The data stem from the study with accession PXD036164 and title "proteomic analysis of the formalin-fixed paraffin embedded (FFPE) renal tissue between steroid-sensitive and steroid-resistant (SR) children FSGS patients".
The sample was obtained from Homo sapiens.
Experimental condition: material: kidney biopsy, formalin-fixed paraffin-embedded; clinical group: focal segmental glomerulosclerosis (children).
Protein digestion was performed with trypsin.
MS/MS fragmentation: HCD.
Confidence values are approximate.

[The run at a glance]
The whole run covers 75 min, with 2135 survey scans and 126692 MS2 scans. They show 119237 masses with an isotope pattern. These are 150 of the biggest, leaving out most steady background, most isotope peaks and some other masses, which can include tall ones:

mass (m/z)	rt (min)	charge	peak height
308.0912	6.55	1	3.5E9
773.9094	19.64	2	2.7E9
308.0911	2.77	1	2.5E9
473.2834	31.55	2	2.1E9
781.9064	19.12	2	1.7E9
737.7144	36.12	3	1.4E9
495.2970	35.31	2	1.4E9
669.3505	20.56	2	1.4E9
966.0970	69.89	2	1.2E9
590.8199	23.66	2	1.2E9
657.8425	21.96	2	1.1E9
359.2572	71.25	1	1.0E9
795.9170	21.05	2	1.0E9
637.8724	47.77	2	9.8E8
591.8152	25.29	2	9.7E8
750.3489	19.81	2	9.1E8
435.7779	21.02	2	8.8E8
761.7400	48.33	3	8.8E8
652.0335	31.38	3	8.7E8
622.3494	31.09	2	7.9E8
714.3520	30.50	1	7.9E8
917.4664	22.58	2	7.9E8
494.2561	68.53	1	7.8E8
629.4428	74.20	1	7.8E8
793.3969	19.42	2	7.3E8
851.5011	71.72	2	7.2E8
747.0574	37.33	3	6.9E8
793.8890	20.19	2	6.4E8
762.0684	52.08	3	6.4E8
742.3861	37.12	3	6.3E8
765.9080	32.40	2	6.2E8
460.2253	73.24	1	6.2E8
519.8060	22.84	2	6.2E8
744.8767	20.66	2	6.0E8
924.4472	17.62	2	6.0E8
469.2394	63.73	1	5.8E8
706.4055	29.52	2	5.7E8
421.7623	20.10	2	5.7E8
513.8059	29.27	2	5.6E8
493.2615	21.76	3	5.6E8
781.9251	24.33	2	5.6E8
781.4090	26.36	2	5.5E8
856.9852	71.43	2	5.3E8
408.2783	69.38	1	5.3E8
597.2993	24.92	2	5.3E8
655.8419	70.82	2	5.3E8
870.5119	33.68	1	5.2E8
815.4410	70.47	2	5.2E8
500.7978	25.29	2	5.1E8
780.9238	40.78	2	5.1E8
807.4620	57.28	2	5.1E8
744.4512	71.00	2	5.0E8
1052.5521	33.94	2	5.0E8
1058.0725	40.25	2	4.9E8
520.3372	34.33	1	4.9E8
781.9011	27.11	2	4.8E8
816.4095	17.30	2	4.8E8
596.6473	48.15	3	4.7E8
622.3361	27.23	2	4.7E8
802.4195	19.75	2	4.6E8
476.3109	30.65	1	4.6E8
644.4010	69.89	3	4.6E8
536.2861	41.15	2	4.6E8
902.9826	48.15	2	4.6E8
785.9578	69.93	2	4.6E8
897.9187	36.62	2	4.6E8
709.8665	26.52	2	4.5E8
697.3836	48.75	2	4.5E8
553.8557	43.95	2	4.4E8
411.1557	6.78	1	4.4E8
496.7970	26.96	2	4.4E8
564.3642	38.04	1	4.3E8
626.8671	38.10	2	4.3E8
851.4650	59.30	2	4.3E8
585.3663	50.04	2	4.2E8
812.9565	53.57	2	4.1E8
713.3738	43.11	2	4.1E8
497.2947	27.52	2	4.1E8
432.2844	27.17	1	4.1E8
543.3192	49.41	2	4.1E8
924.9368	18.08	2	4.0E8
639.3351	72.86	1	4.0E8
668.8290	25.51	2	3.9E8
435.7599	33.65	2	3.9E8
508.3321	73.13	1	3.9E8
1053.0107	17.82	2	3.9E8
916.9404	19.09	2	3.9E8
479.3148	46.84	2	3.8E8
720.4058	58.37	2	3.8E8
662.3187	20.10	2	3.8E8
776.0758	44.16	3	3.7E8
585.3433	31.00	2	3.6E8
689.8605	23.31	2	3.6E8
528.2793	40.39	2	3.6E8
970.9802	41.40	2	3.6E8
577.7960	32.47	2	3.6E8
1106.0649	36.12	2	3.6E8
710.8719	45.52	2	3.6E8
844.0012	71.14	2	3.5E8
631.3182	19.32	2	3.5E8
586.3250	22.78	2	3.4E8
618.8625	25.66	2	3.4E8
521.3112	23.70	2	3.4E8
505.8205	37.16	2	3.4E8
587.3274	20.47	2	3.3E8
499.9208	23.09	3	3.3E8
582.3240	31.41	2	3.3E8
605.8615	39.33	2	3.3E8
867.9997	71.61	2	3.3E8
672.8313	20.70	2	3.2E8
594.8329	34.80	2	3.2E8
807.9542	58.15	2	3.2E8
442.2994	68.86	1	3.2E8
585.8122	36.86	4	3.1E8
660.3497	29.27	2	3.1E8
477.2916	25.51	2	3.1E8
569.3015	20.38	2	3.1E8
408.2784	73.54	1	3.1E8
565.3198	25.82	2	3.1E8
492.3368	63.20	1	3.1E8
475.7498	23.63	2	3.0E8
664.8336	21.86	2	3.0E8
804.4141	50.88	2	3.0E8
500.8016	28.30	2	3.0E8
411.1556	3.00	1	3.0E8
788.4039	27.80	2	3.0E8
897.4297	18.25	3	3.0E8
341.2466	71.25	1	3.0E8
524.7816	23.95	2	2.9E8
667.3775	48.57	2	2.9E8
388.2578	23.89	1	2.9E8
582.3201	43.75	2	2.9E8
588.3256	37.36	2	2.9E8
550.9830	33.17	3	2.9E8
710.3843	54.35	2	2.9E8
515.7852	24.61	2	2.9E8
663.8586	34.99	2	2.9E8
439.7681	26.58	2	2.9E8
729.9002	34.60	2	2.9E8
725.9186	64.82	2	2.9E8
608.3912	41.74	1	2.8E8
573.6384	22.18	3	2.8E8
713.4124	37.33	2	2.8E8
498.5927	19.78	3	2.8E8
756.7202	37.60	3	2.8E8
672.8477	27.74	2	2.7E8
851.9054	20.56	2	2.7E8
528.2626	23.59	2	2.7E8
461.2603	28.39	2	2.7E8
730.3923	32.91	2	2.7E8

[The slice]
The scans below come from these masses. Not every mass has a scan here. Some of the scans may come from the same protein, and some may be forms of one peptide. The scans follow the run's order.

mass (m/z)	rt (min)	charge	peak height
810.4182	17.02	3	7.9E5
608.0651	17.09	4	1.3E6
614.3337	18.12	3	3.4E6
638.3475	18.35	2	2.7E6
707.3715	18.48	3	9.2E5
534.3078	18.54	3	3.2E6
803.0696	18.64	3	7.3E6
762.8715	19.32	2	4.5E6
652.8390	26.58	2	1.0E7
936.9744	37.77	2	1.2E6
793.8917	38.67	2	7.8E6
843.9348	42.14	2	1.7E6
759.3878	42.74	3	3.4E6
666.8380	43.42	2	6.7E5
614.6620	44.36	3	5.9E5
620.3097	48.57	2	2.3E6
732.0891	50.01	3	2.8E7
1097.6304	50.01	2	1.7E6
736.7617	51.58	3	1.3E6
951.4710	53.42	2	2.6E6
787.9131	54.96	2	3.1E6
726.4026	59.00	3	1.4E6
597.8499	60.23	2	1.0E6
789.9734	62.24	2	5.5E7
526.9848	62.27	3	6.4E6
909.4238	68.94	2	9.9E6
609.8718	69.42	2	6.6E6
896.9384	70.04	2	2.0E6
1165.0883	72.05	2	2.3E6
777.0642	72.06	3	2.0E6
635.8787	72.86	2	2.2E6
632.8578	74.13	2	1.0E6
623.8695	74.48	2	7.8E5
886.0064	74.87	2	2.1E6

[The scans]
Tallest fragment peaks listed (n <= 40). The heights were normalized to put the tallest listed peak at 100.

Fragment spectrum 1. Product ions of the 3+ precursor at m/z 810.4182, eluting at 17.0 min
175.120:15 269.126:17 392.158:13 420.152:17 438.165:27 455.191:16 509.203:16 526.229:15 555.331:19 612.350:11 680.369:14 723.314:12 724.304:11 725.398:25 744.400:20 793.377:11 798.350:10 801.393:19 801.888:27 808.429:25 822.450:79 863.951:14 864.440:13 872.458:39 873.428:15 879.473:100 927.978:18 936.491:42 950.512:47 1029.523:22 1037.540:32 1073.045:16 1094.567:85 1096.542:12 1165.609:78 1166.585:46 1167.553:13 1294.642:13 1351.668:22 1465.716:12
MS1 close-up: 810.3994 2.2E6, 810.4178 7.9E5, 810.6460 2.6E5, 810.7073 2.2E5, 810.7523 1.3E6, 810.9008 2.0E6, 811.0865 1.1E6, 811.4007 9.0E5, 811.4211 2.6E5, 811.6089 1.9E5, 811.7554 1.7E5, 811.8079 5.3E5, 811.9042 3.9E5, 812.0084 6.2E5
Peak assignments: 175.120 y1, 680.369 y11++, 744.400 y12++, 808.429 y13++, 863.951 y14-NH3++, 872.458 y14++, 927.978 y15-NH3++, 936.491 y15++, 1029.523 y16++, 1073.045 y17++
Plausible peptides:
  GLNSWQQQQQQQQQPRPPPR, fairly confident, 90%
From: Tensin-1 (TNS1, Q9HBL0)

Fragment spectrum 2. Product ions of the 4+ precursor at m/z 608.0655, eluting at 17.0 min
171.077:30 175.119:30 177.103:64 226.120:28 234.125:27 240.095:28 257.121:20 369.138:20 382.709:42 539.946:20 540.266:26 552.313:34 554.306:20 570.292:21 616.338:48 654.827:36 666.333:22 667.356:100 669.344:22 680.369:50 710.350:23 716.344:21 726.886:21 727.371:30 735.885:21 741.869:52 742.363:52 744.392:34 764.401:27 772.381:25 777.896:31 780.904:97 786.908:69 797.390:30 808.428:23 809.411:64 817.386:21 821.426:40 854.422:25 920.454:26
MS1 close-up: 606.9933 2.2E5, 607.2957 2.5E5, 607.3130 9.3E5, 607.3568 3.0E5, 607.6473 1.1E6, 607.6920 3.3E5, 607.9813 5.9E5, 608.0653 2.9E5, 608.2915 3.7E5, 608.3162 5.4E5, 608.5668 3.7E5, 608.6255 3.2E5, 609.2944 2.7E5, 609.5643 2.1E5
The same neutral mass as scan 1, at another charge and at about the same time. The peaks in common include that scan's y1, y11++, y12++ and y13++.
Peak assignments: 175.119 y1, 552.313 y9++, 616.338 y10++, 680.369 y11++, 735.885 y12-NH3++, 744.392 y12++, 808.428 y13++
Plausible peptides:
  GLNSWQQQQQQQQQPRPPPR, fairly confident, 90%
From: Tensin-1 (TNS1, Q9HBL0)

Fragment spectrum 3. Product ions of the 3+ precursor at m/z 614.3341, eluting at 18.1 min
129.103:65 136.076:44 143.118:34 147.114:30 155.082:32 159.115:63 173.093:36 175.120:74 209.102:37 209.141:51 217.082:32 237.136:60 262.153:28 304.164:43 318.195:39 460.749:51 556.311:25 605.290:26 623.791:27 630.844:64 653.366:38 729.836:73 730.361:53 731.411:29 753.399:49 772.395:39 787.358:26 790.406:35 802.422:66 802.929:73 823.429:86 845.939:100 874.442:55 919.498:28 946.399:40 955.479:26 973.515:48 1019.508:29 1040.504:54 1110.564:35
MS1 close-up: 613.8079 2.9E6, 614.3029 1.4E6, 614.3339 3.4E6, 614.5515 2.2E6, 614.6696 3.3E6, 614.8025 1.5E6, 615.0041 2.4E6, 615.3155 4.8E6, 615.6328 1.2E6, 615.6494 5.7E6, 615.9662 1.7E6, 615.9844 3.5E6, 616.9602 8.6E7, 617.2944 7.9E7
Peak assignments: 175.120 y1, 209.141 a2, 237.136 b2, 304.164 y2, 318.195 b3-H2O, 731.411 b7, 753.399 y15++, 802.929 y16++, 874.442 y9, 973.515 y10, 1110.564 y11
Plausible peptides:
  HVVPAQVHVNGGALASER, fairly confident, 90%
From: Tensin-1 (TNS1, Q9HBL0)

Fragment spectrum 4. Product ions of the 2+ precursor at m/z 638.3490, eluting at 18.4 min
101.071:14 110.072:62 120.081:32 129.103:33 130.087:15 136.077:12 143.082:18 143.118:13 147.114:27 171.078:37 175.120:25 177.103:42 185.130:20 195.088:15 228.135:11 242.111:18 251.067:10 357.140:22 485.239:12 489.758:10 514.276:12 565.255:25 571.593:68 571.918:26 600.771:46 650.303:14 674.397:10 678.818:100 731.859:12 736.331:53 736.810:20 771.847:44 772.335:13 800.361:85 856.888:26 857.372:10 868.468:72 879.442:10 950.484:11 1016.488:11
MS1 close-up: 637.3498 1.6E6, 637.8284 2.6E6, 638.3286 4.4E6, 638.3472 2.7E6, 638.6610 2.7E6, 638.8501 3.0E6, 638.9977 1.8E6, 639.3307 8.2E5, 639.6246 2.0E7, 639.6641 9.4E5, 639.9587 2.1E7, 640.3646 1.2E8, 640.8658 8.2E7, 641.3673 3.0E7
Peak assignments: no assignments
Plausible peptides: no confident match

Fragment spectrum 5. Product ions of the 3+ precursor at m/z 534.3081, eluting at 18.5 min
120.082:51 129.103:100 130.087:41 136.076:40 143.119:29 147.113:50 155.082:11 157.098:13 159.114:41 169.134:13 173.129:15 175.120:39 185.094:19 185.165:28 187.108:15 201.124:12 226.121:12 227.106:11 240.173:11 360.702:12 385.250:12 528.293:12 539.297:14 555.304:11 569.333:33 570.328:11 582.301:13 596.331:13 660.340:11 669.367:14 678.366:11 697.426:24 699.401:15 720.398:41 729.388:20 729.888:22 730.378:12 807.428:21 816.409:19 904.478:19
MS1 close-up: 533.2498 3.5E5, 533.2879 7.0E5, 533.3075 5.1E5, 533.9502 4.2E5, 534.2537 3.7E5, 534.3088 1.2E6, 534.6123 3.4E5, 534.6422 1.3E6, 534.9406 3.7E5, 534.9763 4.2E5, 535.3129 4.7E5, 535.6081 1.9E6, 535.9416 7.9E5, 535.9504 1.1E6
Peak assignments: 120.082 F immonium, 129.103 y1-H2O, 130.087 y1-NH3, 147.113 y1, 240.173 b2, 360.702 y6++, 528.293 p-H2O+++, 569.333 b5, 669.367 b12-H2O++, 678.366 b12++, 697.426 b6, 720.398 y6, 729.888 y13++, 807.428 y7, 904.478 y8
Plausible peptides:
  K[Methyl]PTLDKPSPETFVK, fairly confident, 90%
From: Very-long-chain 3-oxoacyl-CoA reductase (HSD17B12, Q53GQ0)

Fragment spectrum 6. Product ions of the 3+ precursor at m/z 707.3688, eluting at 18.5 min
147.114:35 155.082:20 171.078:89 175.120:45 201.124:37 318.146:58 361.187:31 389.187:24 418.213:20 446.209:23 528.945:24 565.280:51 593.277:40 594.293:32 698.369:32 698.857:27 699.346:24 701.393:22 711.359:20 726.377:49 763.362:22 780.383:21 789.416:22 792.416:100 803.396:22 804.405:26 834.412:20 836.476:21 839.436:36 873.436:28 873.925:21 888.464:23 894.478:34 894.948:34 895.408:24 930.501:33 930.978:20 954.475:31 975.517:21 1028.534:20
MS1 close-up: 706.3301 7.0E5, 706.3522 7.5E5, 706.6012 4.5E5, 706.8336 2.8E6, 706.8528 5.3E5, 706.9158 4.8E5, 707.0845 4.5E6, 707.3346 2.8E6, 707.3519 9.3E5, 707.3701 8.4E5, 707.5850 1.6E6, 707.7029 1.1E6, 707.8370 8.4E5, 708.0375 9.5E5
Peak assignments: 147.114 y1, 201.124 a2, 726.377 y6, 839.436 y15++, 873.925 b16++
Plausible peptides:
  EVVDTTGLNQSHLSQHLNK, doubtful, 15%
  [Formyl]-RPLRPQVVTDDDGQAPEAK, doubtful, 10%
  RPLRPQVVTDDDGQAPEAK[Formyl], doubtful, 5%

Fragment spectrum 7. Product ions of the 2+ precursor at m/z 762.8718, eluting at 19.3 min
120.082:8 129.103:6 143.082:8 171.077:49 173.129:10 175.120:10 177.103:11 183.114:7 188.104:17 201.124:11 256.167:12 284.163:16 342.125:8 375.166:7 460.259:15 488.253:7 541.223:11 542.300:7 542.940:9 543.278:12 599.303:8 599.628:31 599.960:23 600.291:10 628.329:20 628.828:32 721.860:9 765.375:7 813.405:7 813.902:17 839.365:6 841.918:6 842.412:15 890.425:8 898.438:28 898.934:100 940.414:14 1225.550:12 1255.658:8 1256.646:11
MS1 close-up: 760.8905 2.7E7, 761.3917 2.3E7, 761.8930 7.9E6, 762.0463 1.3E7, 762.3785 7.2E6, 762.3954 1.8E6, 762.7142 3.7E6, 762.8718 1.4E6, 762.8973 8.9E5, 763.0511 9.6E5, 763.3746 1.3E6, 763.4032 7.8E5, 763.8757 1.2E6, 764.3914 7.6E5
Peak assignments: 129.103 y1-H2O, 173.129 a2, 183.114 b2-H2O, 201.124 b2, 839.365 y8, 940.414 y9, 1225.550 y12
Plausible peptides:
  VTVGDITC[Carbamidomethyl]TGEGTSK, fairly confident, 90%
From: Interferon-inducible double-stranded RNA-dependent protein kinase activator A (PRKRA, O75569)

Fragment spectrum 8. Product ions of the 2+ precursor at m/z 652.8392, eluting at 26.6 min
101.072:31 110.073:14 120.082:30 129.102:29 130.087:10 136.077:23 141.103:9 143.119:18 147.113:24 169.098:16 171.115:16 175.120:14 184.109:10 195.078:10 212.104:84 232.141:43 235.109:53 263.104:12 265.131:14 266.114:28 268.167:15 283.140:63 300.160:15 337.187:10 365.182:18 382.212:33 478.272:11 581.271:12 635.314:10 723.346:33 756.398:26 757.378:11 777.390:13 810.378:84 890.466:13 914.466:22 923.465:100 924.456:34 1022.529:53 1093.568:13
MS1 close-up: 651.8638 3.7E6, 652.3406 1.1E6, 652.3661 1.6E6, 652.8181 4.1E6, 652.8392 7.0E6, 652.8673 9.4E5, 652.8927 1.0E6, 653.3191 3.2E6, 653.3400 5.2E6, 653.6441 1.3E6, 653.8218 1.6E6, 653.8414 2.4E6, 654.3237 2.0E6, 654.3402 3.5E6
Peak assignments: 120.082 F immonium, 141.103 int PA-CO, 143.119 int AV-CO, 169.098 int PA, 171.115 int AV, 175.120 y1, 184.109 a2, 195.078 b2-NH3, 212.104 b2, 232.141 y2, 235.109 int SF, 263.104 int FD, 265.131 b3-H2O, 266.114 b3-NH3, 268.167 int PAV, 283.140 b3, 365.182 b4-NH3, 382.212 b4, 478.272 b5-NH3, 581.271 y5, 723.346 y7, 810.378 y8, 923.465 y9, 1022.529 y10, 1093.568 y11
Plausible peptides:
  NPAVLSAASFDGR, confident, 99%
From: Protein transport protein Sec31A (SEC31A, O94979)

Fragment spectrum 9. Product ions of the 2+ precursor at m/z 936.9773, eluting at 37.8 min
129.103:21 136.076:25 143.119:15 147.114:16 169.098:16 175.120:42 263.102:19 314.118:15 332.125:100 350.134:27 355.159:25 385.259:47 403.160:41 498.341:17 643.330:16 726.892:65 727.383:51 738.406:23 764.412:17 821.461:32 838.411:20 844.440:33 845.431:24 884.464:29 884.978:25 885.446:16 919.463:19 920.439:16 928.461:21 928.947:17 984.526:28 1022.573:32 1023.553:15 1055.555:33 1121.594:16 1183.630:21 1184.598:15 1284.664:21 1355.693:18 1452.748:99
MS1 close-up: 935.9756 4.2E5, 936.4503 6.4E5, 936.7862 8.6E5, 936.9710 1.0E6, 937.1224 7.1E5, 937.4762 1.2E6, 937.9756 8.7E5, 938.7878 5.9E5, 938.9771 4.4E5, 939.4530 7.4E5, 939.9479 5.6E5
Peak assignments: 136.076 Y immonium, 169.098 int AP, 175.120 y1, 263.102 b2, 332.125 b3-H2O, 350.134 b3, 385.259 y3, 403.160 b4-H2O, 498.341 y4, 726.892 y13++, 821.461 y7, 928.461 p-NH3++, 984.526 y8, 1055.555 y9, 1183.630 y10, 1284.664 y11, 1355.693 y12, 1452.748 y13
Plausible peptides:
  [Formyl]-SFSAPATQAYGHEIPLR, fairly confident, 85%
From: Tensin-1 (TNS1, Q9HBL0)

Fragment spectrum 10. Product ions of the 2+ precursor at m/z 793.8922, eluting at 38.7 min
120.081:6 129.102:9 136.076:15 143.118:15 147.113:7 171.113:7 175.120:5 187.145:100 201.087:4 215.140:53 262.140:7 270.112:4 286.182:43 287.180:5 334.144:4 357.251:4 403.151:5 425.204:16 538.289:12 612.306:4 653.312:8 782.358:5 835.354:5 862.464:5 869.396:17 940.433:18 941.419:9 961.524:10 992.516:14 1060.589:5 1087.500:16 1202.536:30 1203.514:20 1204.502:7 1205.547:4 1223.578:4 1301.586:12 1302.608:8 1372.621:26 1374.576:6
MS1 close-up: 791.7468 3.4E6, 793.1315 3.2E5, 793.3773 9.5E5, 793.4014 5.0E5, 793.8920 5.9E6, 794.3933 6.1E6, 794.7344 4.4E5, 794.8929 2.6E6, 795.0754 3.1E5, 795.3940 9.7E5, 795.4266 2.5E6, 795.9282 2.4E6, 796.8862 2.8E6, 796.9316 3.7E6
Peak assignments: 120.081 F immonium, 129.102 y1-H2O, 136.076 Y immonium, 143.118 int AV-CO, 147.113 y1, 171.113 int AV, 187.145 a2, 215.140 b2, 262.140 y2, 425.204 y3, 538.289 y4, 653.312 y5, 782.358 y6, 869.396 y7, 940.433 y8, 1087.500 y9, 1202.536 y10, 1301.586 y11, 1372.621 y12
Plausible peptides:
  TIAVDFASEDIYDK, confident, 99%
From: Very-long-chain 3-oxoacyl-CoA reductase (HSD17B12, Q53GQ0)

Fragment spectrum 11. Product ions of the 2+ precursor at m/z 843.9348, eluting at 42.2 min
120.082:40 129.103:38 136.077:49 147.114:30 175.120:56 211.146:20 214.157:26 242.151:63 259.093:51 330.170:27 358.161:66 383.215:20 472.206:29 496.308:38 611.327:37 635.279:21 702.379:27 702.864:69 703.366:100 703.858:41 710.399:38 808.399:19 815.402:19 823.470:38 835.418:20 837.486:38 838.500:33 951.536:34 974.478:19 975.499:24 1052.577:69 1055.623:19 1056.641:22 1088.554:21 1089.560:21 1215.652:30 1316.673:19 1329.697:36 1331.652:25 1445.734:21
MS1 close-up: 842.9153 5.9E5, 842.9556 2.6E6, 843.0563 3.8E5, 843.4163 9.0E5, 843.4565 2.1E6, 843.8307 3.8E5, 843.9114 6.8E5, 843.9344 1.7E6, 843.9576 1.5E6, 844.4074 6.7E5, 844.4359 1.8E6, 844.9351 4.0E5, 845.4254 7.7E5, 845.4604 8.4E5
Peak assignments: 136.077 Y immonium, 175.120 y1, 214.157 int QL-CO, 242.151 int QL, 259.093 b2, 330.170 a3, 358.161 b3, 383.215 y3, 472.206 b4, 496.308 y4, 611.327 y5, 635.279 b5, 710.399 y6, 823.470 y7, 835.418 p-NH3++, 951.536 y8, 1052.577 y9, 1215.652 y10, 1329.697 y11
Plausible peptides:
  [Formyl]-TEVNYTQLVDLHAR, fairly confident, 90%
From: Phospholipid hydroperoxide glutathione peroxidase GPX4 (GPX4, P36969)

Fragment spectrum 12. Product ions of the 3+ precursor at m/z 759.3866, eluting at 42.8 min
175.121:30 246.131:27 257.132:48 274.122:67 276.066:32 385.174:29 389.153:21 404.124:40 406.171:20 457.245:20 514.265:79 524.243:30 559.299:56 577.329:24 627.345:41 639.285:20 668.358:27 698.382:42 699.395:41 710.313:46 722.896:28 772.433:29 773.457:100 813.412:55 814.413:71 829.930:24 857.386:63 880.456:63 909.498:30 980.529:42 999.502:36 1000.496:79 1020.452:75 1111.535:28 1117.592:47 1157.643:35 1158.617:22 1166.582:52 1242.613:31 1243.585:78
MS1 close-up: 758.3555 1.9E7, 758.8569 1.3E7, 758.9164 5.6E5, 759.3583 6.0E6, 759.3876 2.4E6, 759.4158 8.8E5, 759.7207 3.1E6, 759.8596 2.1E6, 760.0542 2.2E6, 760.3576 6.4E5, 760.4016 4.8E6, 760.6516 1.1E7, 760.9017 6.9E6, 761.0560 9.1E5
Peak assignments: 175.121 y1, 385.174 int PTGE, 524.243 y4, 577.329 b5, 639.285 y5, 710.313 y6, 773.457 b7, 857.386 y7, 1020.452 y8, 1157.643 b11
Plausible peptides:
  VTYK[Methyl]APVPTGEVYFADSFDR, doubtful, 35%
From: Calnexin (CANX, P27824), if the peptide is right

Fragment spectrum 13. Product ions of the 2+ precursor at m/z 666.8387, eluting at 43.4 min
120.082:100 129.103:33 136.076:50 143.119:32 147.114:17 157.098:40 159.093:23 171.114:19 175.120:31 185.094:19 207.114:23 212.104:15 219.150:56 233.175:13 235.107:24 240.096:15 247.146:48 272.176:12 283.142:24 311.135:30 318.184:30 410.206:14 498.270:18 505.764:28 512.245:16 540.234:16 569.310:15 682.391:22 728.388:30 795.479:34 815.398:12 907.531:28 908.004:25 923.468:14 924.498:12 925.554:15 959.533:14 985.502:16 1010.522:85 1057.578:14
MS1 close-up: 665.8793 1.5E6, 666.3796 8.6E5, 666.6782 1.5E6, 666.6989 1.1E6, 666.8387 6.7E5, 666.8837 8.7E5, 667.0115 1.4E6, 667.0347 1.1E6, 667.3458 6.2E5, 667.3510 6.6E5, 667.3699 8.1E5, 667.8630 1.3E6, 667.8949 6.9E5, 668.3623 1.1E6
Peak assignments: no assignments
Plausible peptides: none found

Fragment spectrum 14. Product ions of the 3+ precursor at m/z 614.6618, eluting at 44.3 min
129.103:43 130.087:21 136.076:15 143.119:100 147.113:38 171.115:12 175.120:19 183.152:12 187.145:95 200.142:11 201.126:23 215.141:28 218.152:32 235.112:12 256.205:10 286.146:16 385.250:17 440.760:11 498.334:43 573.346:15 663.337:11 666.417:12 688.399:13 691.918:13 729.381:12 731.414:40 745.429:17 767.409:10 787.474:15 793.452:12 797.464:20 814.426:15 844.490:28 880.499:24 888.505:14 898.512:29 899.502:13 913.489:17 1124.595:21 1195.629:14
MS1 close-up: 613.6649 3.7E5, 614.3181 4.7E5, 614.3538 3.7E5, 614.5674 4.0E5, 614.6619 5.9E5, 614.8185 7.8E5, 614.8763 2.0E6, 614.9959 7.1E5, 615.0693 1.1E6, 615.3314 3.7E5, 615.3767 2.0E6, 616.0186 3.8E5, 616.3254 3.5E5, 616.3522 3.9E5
Peak assignments: 129.103 y1-H2O, 130.087 y1-NH3, 136.076 Y immonium, 147.113 y1, 187.145 a2, 215.141 b2, 385.250 b4, 663.337 y11-NH3++, 729.381 y12++, 814.426 y14++, 1124.595 y9, 1195.629 y10
Plausible peptides:
  TIAVDFASEDIYDK[Methyl]IK, doubtful, 20%
  TIAVDFASE[Methyl]DIYDKIK, doubtful, 5%
  TIAVDFASEDIYD[Methyl]KIK, doubtful, 5%
  TIAVDFASED[Methyl]IYDKIK, doubtful, 5%
From: Very-long-chain 3-oxoacyl-CoA reductase (HSD17B12, Q53GQ0), if the peptide is right

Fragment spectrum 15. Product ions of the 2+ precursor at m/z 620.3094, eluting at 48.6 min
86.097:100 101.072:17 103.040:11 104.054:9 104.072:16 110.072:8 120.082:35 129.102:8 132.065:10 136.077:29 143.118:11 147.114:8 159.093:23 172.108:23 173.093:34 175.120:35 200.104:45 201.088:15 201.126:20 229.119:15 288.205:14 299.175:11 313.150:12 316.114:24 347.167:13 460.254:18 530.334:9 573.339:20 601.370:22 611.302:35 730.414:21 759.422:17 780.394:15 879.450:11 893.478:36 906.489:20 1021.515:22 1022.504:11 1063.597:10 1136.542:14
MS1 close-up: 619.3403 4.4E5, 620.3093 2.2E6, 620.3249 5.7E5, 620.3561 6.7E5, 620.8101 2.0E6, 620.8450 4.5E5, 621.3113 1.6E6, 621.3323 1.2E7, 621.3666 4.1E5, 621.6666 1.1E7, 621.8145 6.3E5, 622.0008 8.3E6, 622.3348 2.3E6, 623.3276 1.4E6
Peak assignments: no assignments
Plausible peptides: no confident match

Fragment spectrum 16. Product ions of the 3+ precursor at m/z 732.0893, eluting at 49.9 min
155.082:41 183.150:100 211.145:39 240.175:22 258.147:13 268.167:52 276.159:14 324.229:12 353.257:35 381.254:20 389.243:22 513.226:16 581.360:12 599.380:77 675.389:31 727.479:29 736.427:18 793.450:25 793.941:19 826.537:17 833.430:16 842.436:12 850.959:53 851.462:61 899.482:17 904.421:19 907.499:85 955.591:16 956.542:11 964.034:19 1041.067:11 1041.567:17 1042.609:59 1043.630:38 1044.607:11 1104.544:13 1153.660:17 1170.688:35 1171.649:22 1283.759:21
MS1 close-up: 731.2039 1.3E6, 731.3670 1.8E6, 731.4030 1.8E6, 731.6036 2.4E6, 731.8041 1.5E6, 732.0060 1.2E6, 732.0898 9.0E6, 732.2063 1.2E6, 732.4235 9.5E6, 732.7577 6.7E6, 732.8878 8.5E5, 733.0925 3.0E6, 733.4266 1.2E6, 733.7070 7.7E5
Peak assignments: 155.082 int GP, 183.150 int PI-CO, 211.145 int PI, 240.175 a3, 258.147 y2-H2O, 268.167 b3, 276.159 y2, 324.229 int PIL, 353.257 a4, 381.254 b4, 389.243 y3, 581.360 y5-H2O, 599.380 y5, 675.389 y18+++, 727.479 y6, 736.427 y13++, 793.450 y14++, 826.537 y7, 842.436 y15-NH3++, 850.959 y15++, 851.462 y15++ iso1, 907.499 y16++, 955.591 y8, 964.034 y17++, 1041.067 y19++, 1041.567 y19++ iso1, 1042.609 y9, 1153.660 y10-NH3, 1170.688 y10, 1283.759 y11
Plausible peptides:
  IGPILDNSTLQSEVKPILEK, confident, 98%
From: Serine/threonine-protein phosphatase 2A 65 kDa regulatory subunit A alpha isoform (PPP2R1A, P30153)

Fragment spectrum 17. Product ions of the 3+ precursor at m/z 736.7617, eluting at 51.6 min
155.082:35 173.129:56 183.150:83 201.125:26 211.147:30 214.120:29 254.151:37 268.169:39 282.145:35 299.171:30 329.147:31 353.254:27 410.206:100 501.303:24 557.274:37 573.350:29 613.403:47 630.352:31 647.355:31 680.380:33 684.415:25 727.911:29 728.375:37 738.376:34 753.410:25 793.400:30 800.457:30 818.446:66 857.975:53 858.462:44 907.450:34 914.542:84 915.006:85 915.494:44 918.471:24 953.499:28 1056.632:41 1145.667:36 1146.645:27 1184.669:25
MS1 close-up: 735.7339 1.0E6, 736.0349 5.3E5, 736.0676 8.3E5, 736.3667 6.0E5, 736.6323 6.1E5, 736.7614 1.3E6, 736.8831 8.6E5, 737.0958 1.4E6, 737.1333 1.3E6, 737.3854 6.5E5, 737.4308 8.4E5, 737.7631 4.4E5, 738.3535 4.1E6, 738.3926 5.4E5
Peak assignments: 268.169 b3, 613.403 y5, 793.400 b8-NH3, 800.457 y14++, 857.975 y15++, 1056.632 y9, 1184.669 y10
Plausible peptides:
  IGPILDNSTLQSEVKPILE[Methyl]K, doubtful, 25%
  IGPILDNSTLQSEVKPILEK[Methyl], doubtful, 5%
From: Serine/threonine-protein phosphatase 2A 65 kDa regulatory subunit A alpha isoform (PPP2R1A, P30153), if the peptide is right

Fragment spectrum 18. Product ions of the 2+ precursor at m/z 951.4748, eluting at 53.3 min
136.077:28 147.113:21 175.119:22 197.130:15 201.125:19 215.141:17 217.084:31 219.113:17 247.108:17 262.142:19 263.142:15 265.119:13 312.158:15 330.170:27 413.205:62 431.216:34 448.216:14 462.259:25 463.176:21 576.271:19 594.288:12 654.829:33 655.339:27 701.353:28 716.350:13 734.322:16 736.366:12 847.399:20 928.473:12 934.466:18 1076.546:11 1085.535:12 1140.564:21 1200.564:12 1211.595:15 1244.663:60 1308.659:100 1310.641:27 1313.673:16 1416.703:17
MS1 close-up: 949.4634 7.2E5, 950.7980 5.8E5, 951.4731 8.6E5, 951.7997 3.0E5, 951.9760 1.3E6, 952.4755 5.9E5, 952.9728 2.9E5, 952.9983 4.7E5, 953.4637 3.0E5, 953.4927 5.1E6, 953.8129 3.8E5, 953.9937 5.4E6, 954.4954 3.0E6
Peak assignments: 136.077 Y immonium, 147.113 y1, 197.130 int IT-H2O, 201.125 int IS, 215.141 int IT, 217.084 b2, 247.108 int TY-H2O, 262.142 y2, 265.119 int TY, 312.158 b3-H2O, 330.170 b3, 413.205 b4-H2O, 431.216 b4, 462.259 y4, 576.271 b5-H2O, 594.288 b5, 654.829 y12++, 736.366 y13++, 1140.564 y10, 1211.595 y11, 1244.663 y12-CH4SO, 1308.659 y12
Plausible peptides:
  TDITYPAGFM[Oxidation]DVISIDK, confident, 99%
From: Small ribosomal subunit protein eS4, X isoform (RPS4X, P62701)

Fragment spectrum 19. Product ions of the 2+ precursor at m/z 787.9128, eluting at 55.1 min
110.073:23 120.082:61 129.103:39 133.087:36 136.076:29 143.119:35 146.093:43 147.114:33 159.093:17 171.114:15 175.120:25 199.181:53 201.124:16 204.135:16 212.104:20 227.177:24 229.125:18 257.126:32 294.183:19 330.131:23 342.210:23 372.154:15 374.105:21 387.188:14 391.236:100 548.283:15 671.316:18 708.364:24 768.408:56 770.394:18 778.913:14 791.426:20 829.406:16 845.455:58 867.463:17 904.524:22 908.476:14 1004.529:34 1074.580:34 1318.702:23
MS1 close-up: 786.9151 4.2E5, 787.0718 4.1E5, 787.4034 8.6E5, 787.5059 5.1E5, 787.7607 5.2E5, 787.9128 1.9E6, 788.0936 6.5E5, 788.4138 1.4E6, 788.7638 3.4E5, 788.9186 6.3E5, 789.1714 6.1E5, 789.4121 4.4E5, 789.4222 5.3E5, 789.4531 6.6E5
Peak assignments: 110.073 H immonium, 120.082 F immonium, 175.120 y1, 330.131 b3, 768.408 y6, 1004.529 y8
Plausible peptides:
  [Formyl]-SDVQIHVPTFTFR, doubtful, 35%
From: Interferon-inducible double-stranded RNA-dependent protein kinase activator A (PRKRA, O75569), if the peptide is right

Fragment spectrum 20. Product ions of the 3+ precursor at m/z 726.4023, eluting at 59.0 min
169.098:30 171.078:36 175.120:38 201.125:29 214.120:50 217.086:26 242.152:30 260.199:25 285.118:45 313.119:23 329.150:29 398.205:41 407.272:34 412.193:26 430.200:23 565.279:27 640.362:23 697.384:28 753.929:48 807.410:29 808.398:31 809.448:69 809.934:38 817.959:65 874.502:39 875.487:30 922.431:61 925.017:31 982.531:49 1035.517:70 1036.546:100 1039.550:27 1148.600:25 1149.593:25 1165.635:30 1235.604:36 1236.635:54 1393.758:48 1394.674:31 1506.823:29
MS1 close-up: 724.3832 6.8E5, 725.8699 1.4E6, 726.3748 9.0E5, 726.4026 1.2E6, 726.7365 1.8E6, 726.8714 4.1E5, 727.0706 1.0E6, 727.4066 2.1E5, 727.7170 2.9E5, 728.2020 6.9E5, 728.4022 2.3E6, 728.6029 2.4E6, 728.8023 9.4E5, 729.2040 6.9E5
Peak assignments: 214.120 b2, 242.152 int IQ, 260.199 y2, 329.150 b3, 407.272 y3, 412.193 b4-H2O, 430.200 b4, 697.384 y12++, 753.929 y13++, 809.448 y14-NH3++, 817.959 y14++, 874.502 y15++, 925.017 y16++, 982.531 y17++, 1039.550 y18++, 1148.600 y10-NH3, 1165.635 y10, 1393.758 y12, 1506.823 y13
Plausible peptides:
  VNDTIQIDLETGK[Methyl]ITDFIK, tentative, 50%
  VNDTIQIDLE[Methyl]TGKITDFIK, doubtful, 20%
  VNDTIQIDLETGKITD[Methyl]FIK, doubtful, 15%
From: Small ribosomal subunit protein eS4, X isoform (RPS4X, P62701), if the peptide is right

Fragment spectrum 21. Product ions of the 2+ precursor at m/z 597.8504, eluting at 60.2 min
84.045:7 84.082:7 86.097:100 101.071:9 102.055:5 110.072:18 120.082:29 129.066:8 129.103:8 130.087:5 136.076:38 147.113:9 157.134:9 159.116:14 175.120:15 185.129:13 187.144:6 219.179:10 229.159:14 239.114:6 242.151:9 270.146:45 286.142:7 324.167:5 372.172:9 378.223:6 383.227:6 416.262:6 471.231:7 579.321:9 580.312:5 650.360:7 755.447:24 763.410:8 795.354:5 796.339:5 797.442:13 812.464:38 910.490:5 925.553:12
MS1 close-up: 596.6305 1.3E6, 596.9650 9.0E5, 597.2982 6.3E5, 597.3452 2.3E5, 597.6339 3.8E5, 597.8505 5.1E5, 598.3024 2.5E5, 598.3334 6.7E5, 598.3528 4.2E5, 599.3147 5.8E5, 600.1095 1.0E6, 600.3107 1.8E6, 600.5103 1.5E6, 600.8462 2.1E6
Peak assignments: 84.045 E-H2O immonium, 86.097 L/I immonium, 101.071 Q immonium, 102.055 E immonium, 175.120 y1, 242.151 a2, 270.146 b2, 378.223 y6++, 383.227 b3, 416.262 y3, 755.447 y6, 812.464 y7, 925.553 y8
Plausible peptides:
  [Formyl]-LQLGPEILQR, fairly confident, 85%
From: Alpha-methylacyl-CoA racemase (AMACR, Q9UHK6)

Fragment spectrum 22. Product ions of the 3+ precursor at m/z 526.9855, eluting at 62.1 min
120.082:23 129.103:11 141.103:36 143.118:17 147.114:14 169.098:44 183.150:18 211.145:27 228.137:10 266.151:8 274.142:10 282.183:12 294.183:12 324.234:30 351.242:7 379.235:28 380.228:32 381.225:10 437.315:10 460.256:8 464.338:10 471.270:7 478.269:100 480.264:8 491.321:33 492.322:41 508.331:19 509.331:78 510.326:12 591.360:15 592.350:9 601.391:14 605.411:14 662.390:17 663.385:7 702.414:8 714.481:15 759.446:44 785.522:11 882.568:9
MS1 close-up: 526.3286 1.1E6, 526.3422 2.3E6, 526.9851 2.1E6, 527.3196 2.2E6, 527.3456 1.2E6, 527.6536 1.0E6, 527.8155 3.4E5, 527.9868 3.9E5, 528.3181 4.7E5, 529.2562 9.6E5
Peak assignments: 120.082 F immonium, 129.103 y1-H2O, 141.103 a2, 147.114 y1, 169.098 b2, 183.150 int PL-CO, 211.145 int PL, 228.137 int LN, 266.151 b3, 282.183 int APL, 294.183 y2, 351.242 a4, 379.235 b4, 380.228 y7++, 437.315 int PLLL, 460.256 y4-H2O, 478.269 y4, 492.322 b5, 591.360 y5, 592.350 y11-NH3++, 605.411 b6, 662.390 y6, 702.414 b7-NH3, 759.446 y7
Plausible peptides:
  PAPLLLNTPAIPSFK, confident, 99%
From: Alpha-methylacyl-CoA racemase (AMACR, Q9UHK6)

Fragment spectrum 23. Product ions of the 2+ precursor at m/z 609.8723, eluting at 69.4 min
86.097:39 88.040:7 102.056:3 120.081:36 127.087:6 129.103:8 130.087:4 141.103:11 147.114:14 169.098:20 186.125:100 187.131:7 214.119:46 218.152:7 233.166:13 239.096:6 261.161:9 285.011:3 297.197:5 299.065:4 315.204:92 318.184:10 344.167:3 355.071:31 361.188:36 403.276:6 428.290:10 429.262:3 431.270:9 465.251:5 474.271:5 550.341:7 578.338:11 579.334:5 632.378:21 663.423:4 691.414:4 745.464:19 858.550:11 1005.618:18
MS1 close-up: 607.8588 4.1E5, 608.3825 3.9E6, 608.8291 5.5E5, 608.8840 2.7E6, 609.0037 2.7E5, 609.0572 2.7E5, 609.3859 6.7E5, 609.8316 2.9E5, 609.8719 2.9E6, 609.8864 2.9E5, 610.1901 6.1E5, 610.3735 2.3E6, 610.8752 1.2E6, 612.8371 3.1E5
Peak assignments: 86.097 L/I immonium, 120.081 F immonium, 129.103 y1-H2O, 130.087 y1-NH3, 141.103 int PA-CO, 147.114 y1, 169.098 int PA, 186.125 a2, 214.119 b2, 218.152 y2, 233.166 int FL-CO, 261.161 int FL, 315.204 y3, 318.184 int LGF, 361.188 b3, 428.290 y4, 431.270 int FLLG, 474.271 b4, 632.378 y6, 745.464 y7, 858.550 y8, 1005.618 y9
Plausible peptides:
  NVFLLGFIPAK, confident, 99%
From: Regulator of nonsense transcripts 1 (UPF1, Q92900)

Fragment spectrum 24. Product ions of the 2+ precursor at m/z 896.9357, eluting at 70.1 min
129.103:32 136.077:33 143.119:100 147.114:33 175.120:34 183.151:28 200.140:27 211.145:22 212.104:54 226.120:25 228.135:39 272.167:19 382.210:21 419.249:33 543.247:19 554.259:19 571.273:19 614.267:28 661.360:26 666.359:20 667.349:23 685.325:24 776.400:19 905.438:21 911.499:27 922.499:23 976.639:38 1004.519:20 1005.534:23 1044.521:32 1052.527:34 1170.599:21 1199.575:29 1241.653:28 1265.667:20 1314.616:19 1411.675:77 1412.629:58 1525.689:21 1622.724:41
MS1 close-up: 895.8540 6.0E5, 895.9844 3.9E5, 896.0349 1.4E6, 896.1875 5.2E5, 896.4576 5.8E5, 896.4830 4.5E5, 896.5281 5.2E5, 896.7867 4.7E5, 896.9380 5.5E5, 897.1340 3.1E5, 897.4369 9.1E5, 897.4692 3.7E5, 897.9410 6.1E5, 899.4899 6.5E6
Peak assignments: 143.119 a1, 175.120 y1, 382.210 b3, 661.360 y5, 776.400 y6, 905.438 y7, 1199.575 y9, 1314.616 y10, 1411.675 y11, 1525.689 y12, 1622.724 y13
Plausible peptides:
  [Carbamidomethyl]-IPNPDFFEDLEPFR, leaning, 75%
From: Calnexin (CANX, P27824), if the peptide is right

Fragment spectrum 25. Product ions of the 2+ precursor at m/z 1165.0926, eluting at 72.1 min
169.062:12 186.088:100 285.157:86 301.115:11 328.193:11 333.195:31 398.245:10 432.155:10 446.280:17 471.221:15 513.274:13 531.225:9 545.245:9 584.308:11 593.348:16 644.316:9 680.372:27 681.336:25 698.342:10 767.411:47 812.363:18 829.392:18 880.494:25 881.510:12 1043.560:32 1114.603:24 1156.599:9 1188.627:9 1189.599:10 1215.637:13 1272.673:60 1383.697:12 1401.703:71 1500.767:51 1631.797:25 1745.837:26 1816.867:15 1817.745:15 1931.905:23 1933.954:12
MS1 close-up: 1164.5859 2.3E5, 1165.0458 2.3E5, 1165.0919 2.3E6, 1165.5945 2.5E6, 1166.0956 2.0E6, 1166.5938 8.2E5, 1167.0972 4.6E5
Peak assignments: 169.062 b2-NH3, 186.088 b2, 285.157 b3, 301.115 int DAN, 333.195 y2, 398.245 b4, 432.155 int DANM, 446.280 y3, 513.274 b5, 584.308 b6, 593.348 y4, 680.372 y5, 698.342 b7, 767.411 y6, 812.363 b8-NH3, 829.392 b8, 880.494 y7, 1043.560 y8, 1114.603 y9, 1215.637 y10, 1272.673 y11, 1383.697 y12-H2O, 1401.703 y12, 1500.767 y13, 1631.797 y14, 1745.837 y15, 1816.867 y16, 1931.905 y17
Plausible peptides:
  GQVIDANMVEGTAYLSSFLWK, confident, 99%
From: Alpha-methylacyl-CoA racemase (AMACR, Q9UHK6)

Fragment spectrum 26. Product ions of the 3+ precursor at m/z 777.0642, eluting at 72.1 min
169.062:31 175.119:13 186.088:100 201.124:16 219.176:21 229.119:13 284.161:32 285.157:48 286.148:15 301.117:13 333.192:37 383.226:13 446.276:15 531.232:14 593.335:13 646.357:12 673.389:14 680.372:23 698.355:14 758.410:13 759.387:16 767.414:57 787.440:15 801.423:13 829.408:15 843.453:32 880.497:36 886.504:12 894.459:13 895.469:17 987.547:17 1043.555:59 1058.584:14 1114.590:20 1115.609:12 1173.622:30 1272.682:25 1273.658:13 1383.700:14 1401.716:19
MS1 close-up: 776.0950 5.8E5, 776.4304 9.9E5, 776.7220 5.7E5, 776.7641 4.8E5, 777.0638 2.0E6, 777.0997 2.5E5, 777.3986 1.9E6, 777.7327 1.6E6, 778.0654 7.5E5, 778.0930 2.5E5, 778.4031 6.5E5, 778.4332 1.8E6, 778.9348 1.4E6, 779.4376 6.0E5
The same neutral mass as scan 25, in a different charge state and at about the same time. The peaks in common include that scan's y4, y5, y6, y7, y8, y9, y11 and y12.
Peak assignments: 169.062 b2-NH3, 186.088 b2, 201.124 int LS, 229.119 int ID, 285.157 b3, 301.117 int DAN, 333.192 y2, 446.276 y3, 593.335 y4, 680.372 y5, 698.355 b7, 767.414 y6, 880.497 y7, 1043.555 y8, 1114.590 y9, 1272.682 y11, 1383.700 y12-H2O, 1401.716 y12
Plausible peptides:
  GQVIDANMVEGTAYLSSFLWK, confident, 99%
From: Alpha-methylacyl-CoA racemase (AMACR, Q9UHK6)

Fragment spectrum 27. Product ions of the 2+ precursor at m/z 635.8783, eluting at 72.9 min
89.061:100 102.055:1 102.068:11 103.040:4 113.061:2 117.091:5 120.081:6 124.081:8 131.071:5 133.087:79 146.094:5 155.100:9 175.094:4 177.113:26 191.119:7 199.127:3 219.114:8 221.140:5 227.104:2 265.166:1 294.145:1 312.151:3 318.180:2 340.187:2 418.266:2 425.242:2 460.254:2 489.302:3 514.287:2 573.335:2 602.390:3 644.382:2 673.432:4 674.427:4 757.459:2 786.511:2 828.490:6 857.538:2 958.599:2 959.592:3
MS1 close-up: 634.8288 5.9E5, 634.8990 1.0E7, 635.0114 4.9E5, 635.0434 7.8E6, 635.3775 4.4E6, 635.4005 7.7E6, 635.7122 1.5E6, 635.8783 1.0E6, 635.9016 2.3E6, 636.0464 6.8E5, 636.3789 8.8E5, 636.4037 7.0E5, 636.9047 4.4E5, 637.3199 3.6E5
Peak assignments: 102.055 E immonium, 312.151 b3-H2O, 425.242 b4-H2O, 460.254 y4, 514.287 b5, 573.335 y5, 644.382 y6, 757.459 y7, 828.490 y8
Plausible peptides:
  [Formyl]-LSTIALALGVER, tentative, 40%
From: Serine/threonine-protein phosphatase 2A 65 kDa regulatory subunit A alpha isoform (PPP2R1A, P30153) (or a close relative), if the peptide is right

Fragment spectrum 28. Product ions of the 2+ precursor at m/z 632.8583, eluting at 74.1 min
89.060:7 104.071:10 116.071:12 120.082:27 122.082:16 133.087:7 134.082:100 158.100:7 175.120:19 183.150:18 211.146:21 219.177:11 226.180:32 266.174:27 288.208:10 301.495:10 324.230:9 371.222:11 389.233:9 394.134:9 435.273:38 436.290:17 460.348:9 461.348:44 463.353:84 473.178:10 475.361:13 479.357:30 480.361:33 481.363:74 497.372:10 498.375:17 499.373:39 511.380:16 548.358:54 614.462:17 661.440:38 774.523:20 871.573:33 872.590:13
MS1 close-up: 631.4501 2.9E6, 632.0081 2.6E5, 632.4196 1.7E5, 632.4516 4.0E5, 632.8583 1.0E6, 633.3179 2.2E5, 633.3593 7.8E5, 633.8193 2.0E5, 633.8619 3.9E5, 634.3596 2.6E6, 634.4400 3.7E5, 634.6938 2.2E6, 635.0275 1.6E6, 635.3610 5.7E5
Peak assignments: 120.082 F immonium, 175.120 y1, 288.208 y2, 324.230 int LPL, 394.134 b3, 435.273 y3, 436.290 y7++, 473.178 b4-H2O, 548.358 y4, 661.440 y5, 774.523 y6, 871.573 y7
Plausible peptides:
  EC[Trioxidation]LPLIIFLR, fairly confident, 85%
From: Small ribosomal subunit protein eS4, X isoform (RPS4X, P62701)

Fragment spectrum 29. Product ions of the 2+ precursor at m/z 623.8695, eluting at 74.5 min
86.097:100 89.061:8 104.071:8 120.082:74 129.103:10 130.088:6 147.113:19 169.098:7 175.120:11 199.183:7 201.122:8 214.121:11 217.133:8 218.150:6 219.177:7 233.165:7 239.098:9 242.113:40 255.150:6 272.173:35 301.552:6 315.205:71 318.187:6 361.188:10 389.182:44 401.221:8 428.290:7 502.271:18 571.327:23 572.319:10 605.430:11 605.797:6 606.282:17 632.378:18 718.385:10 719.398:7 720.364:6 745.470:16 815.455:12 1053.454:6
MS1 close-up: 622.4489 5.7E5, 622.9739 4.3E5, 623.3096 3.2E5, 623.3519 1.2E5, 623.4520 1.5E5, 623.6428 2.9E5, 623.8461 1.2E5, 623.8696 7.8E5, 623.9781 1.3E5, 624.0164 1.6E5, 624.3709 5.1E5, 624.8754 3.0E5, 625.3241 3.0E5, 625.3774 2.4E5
Against scan 23, the neutral mass is about 27.99 Da heavier. The peaks in common include that scan's y1, y2, y3, y4, y6 and y7. Moved by the same mass: scan 23's b2 to 242.113, b3 to 389.182, b4 to 502.271.
Peak assignments: 86.097 L/I immonium, 120.082 F immonium, 129.103 y1-H2O, 130.088 y1-NH3, 147.113 y1, 169.098 int PA, 201.122 y2-NH3, 214.121 a2, 218.150 y2, 242.113 b2, 315.205 y3, 361.188 a3, 389.182 b3, 428.290 y4, 502.271 b4, 632.378 y6, 745.470 y7
Plausible peptides:
  [Formyl]-NVFLLGFIPAK, fairly confident, 90%
From: Regulator of nonsense transcripts 1 (UPF1, Q92900)

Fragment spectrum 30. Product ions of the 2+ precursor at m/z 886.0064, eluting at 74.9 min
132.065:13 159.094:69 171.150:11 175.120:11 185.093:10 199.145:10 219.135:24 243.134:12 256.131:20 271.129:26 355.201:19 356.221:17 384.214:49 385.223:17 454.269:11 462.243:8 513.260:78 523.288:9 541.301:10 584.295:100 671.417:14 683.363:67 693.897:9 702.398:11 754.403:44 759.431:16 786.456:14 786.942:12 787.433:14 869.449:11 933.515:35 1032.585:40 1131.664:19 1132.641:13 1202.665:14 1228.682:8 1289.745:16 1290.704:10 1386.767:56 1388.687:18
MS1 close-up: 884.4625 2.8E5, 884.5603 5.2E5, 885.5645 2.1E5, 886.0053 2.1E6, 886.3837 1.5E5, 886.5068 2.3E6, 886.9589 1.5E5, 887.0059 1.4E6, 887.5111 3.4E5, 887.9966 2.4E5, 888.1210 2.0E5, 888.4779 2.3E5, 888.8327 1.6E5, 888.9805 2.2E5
Peak assignments: 159.094 W immonium, 171.150 a2, 175.120 y1, 199.145 b2, 256.131 int PSA, 355.201 int PSAV, 385.223 b3, 454.269 int PSAVV, 541.301 y5-NH3, 671.417 y6, 693.897 y13++, 786.456 y7, 786.942 y14++, 933.515 y8, 1032.585 y9, 1131.664 y10, 1289.745 y12, 1386.767 y13
Plausible peptides:
  VVWPSAVVFDLAQALR, confident, 99%
From: Guanine nucleotide exchange factor VAV2 (VAV2, P52735)

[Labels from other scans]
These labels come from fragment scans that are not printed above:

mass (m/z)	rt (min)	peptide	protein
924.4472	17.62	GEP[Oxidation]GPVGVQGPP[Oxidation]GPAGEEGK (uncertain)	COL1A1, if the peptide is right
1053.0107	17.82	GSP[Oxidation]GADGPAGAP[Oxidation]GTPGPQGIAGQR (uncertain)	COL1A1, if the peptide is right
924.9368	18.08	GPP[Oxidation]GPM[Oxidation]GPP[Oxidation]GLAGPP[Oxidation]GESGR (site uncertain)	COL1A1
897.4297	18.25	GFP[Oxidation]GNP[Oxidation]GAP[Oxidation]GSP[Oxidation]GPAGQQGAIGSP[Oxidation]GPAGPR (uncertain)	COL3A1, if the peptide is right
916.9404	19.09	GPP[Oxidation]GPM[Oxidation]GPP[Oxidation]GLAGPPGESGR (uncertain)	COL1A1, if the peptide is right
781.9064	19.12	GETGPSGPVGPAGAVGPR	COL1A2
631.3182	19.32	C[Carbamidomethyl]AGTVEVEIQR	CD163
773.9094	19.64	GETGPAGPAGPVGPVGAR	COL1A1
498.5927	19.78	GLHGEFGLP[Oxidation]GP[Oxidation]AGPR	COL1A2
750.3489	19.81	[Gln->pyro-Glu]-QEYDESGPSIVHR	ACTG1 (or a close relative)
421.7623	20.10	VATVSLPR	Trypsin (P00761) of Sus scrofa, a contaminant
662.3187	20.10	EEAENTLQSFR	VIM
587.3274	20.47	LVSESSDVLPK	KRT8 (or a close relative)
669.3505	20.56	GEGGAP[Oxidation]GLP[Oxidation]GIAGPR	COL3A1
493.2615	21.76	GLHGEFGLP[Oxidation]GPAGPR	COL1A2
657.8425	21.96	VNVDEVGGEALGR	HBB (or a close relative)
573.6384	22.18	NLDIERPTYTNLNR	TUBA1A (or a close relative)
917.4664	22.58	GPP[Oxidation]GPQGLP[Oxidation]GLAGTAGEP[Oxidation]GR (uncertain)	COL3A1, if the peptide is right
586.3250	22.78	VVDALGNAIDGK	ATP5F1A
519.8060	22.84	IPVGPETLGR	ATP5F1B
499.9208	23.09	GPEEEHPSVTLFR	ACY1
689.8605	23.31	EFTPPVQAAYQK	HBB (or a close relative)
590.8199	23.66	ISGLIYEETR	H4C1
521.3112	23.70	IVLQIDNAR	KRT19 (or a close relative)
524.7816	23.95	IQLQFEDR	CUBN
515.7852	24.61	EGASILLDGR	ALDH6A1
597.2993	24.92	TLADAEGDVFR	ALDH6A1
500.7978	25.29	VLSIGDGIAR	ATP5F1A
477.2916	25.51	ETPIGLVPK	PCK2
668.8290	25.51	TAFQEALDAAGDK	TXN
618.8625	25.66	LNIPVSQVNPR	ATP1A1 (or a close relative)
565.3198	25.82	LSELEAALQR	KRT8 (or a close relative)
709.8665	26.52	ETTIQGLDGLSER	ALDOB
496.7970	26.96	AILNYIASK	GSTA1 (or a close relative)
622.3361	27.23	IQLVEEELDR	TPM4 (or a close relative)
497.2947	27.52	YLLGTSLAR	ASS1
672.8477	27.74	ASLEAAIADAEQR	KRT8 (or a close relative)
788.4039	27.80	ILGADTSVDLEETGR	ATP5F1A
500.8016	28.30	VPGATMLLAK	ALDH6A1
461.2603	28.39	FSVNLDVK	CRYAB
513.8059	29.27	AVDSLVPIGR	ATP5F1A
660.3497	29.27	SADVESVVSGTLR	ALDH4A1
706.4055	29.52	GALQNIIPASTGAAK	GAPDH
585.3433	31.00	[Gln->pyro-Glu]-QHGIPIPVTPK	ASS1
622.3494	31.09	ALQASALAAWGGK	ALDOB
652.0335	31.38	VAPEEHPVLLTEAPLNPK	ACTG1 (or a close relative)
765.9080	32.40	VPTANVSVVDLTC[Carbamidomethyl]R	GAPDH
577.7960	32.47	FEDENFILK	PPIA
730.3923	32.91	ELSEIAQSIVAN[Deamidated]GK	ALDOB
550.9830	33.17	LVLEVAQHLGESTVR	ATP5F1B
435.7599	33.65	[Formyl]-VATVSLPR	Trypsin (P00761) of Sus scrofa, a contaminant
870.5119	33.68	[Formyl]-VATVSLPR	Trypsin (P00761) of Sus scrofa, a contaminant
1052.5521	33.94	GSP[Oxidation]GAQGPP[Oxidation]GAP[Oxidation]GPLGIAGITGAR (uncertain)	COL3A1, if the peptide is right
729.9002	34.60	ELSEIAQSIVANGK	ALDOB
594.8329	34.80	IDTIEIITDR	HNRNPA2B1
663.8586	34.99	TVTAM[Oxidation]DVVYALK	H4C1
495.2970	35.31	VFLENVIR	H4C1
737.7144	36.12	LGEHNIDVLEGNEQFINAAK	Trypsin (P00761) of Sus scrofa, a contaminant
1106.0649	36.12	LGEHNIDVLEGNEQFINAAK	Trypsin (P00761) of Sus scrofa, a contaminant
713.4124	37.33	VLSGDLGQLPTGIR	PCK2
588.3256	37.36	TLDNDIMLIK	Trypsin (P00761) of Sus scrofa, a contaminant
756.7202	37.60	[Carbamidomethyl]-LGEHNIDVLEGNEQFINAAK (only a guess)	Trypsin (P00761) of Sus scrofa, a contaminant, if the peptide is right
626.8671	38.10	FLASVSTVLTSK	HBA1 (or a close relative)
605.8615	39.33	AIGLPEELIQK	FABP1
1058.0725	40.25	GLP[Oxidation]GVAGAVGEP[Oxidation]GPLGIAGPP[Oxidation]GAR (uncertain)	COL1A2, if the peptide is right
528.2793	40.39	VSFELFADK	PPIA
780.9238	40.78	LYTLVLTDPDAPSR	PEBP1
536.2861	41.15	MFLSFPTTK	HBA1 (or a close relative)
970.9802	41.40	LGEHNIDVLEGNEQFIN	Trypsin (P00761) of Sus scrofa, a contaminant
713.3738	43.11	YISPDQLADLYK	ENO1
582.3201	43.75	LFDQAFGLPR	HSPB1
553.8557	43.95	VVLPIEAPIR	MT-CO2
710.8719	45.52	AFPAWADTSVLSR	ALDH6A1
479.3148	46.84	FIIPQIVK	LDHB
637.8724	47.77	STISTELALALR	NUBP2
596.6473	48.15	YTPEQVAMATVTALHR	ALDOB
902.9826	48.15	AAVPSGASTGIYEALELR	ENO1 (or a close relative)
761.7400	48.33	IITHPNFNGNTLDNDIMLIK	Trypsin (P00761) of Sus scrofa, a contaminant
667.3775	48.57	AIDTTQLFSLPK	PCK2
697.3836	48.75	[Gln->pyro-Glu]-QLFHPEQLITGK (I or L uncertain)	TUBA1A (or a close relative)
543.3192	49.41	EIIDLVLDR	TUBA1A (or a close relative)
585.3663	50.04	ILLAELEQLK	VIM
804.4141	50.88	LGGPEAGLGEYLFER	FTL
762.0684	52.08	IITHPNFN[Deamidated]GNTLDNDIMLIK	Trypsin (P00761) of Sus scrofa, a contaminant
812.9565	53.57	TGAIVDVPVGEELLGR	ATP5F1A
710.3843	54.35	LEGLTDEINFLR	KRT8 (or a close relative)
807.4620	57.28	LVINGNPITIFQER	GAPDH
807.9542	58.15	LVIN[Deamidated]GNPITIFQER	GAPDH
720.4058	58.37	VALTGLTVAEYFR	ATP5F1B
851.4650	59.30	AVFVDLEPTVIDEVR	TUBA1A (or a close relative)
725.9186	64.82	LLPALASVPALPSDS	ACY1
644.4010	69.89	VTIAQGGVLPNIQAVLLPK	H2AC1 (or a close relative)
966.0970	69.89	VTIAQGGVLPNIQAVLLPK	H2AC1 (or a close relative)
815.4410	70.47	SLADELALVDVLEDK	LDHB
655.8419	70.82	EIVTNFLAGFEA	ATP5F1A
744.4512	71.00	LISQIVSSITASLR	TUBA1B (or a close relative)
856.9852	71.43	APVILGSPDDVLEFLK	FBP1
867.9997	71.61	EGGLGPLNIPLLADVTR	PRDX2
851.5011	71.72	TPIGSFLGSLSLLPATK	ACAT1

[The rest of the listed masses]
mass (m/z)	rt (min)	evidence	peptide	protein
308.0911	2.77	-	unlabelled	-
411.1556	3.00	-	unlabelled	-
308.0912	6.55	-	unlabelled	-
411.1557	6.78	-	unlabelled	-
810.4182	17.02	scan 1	GLNSWQQQQQQQQQPRPPPR	TNS1
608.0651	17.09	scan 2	GLNSWQQQQQQQQQPRPPPR	TNS1
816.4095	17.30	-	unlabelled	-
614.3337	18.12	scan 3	HVVPAQVHVNGGALASER	TNS1
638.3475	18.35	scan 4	unlabelled	-
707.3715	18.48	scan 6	EVVDTTGLNQSHLSQHLNK (only a guess)	-
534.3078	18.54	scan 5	K[Methyl]PTLDKPSPETFVK	HSD17B12
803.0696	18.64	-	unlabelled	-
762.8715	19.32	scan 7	VTVGDITC[Carbamidomethyl]TGEGTSK	PRKRA
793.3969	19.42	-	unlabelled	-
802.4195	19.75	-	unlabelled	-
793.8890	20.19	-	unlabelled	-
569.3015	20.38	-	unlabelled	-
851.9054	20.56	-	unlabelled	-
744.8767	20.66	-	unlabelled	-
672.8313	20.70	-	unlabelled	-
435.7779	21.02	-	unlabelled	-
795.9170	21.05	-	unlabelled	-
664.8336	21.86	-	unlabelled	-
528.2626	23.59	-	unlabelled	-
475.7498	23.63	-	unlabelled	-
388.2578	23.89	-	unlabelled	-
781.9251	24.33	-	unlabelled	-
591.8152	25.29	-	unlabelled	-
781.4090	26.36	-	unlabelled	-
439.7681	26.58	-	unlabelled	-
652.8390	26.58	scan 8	NPAVLSAASFDGR	SEC31A
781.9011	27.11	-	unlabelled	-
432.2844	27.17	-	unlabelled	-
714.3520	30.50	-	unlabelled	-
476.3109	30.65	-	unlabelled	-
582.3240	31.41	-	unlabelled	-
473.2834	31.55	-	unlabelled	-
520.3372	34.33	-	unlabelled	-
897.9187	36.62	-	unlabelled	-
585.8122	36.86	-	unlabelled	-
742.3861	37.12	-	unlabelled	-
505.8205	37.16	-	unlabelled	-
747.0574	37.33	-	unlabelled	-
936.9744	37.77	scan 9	[Formyl]-SFSAPATQAYGHEIPLR	TNS1
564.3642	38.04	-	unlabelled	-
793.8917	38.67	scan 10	TIAVDFASEDIYDK	HSD17B12
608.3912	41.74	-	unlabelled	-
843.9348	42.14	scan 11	[Formyl]-TEVNYTQLVDLHAR	GPX4
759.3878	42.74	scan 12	VTYK[Methyl]APVPTGEVYFADSFDR (only a guess)	CANX, if the peptide is right
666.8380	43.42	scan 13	unlabelled	-
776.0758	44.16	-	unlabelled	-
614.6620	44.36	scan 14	TIAVDFASEDIYDK[Methyl]IK (only a guess)	HSD17B12, if the peptide is right
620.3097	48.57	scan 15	unlabelled	-
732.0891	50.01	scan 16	IGPILDNSTLQSEVKPILEK	PPP2R1A
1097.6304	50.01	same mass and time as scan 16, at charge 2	IGPILDNSTLQSEVKPILEK	PPP2R1A
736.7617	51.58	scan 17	IGPILDNSTLQSEVKPILE[Methyl]K (only a guess)	PPP2R1A, if the peptide is right
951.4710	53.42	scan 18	TDITYPAGFM[Oxidation]DVISIDK	RPS4X
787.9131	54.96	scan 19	[Formyl]-SDVQIHVPTFTFR (only a guess)	PRKRA, if the peptide is right
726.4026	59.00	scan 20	VNDTIQIDLETGK[Methyl]ITDFIK (only a guess)	RPS4X, if the peptide is right
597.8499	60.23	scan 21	[Formyl]-LQLGPEILQR	AMACR
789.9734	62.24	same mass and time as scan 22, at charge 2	PAPLLLNTPAIPSFK	AMACR
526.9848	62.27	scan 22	PAPLLLNTPAIPSFK	AMACR
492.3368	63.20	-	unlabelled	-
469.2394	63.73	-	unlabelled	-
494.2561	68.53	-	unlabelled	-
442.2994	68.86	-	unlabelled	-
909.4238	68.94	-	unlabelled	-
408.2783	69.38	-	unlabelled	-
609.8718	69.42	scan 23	NVFLLGFIPAK	UPF1
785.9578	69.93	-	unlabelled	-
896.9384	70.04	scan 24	[Carbamidomethyl]-IPNPDFFEDLEPFR (uncertain)	CANX, if the peptide is right
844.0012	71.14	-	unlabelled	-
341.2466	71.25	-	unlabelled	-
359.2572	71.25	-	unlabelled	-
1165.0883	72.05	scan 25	GQVIDANMVEGTAYLSSFLWK	AMACR
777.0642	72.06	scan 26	GQVIDANMVEGTAYLSSFLWK	AMACR
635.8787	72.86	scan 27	[Formyl]-LSTIALALGVER (only a guess)	PPP2R1A (or a close relative), if the peptide is right
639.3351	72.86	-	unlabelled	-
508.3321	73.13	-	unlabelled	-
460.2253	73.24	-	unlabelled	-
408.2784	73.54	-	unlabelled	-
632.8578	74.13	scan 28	EC[Trioxidation]LPLIIFLR	RPS4X
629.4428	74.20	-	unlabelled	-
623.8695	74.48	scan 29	[Formyl]-NVFLLGFIPAK	UPF1
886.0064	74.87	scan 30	VVWPSAVVFDLAQALR	VAV2

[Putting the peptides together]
- Scans 1, 2, 3 and 9: 3 peptides of Tensin-1 (TNS1, Q9HBL0). These scans cover residues 604-621, 771-790 and 1150-1166 of its 1839 residues.
- Scans 5 and 10: 2 peptides of Very-long-chain 3-oxoacyl-CoA reductase (HSD17B12, Q53GQ0). These scans cover residues 104-117 and 244-257 of its 312 residues. Scan 14 may belong here too.
- Scans 18 and 28: 2 peptides of Small ribosomal subunit protein eS4, X isoform (RPS4X, P62701). These scans cover residues 40-49 and 78-94 of its 263 residues. Scan 20 may belong here too.
- Scans 21, 22, 25 and 26: 3 peptides of Alpha-methylacyl-CoA racemase (AMACR, Q9UHK6). These scans cover residues 88-97, 177-197 and 327-341 of its 382 residues.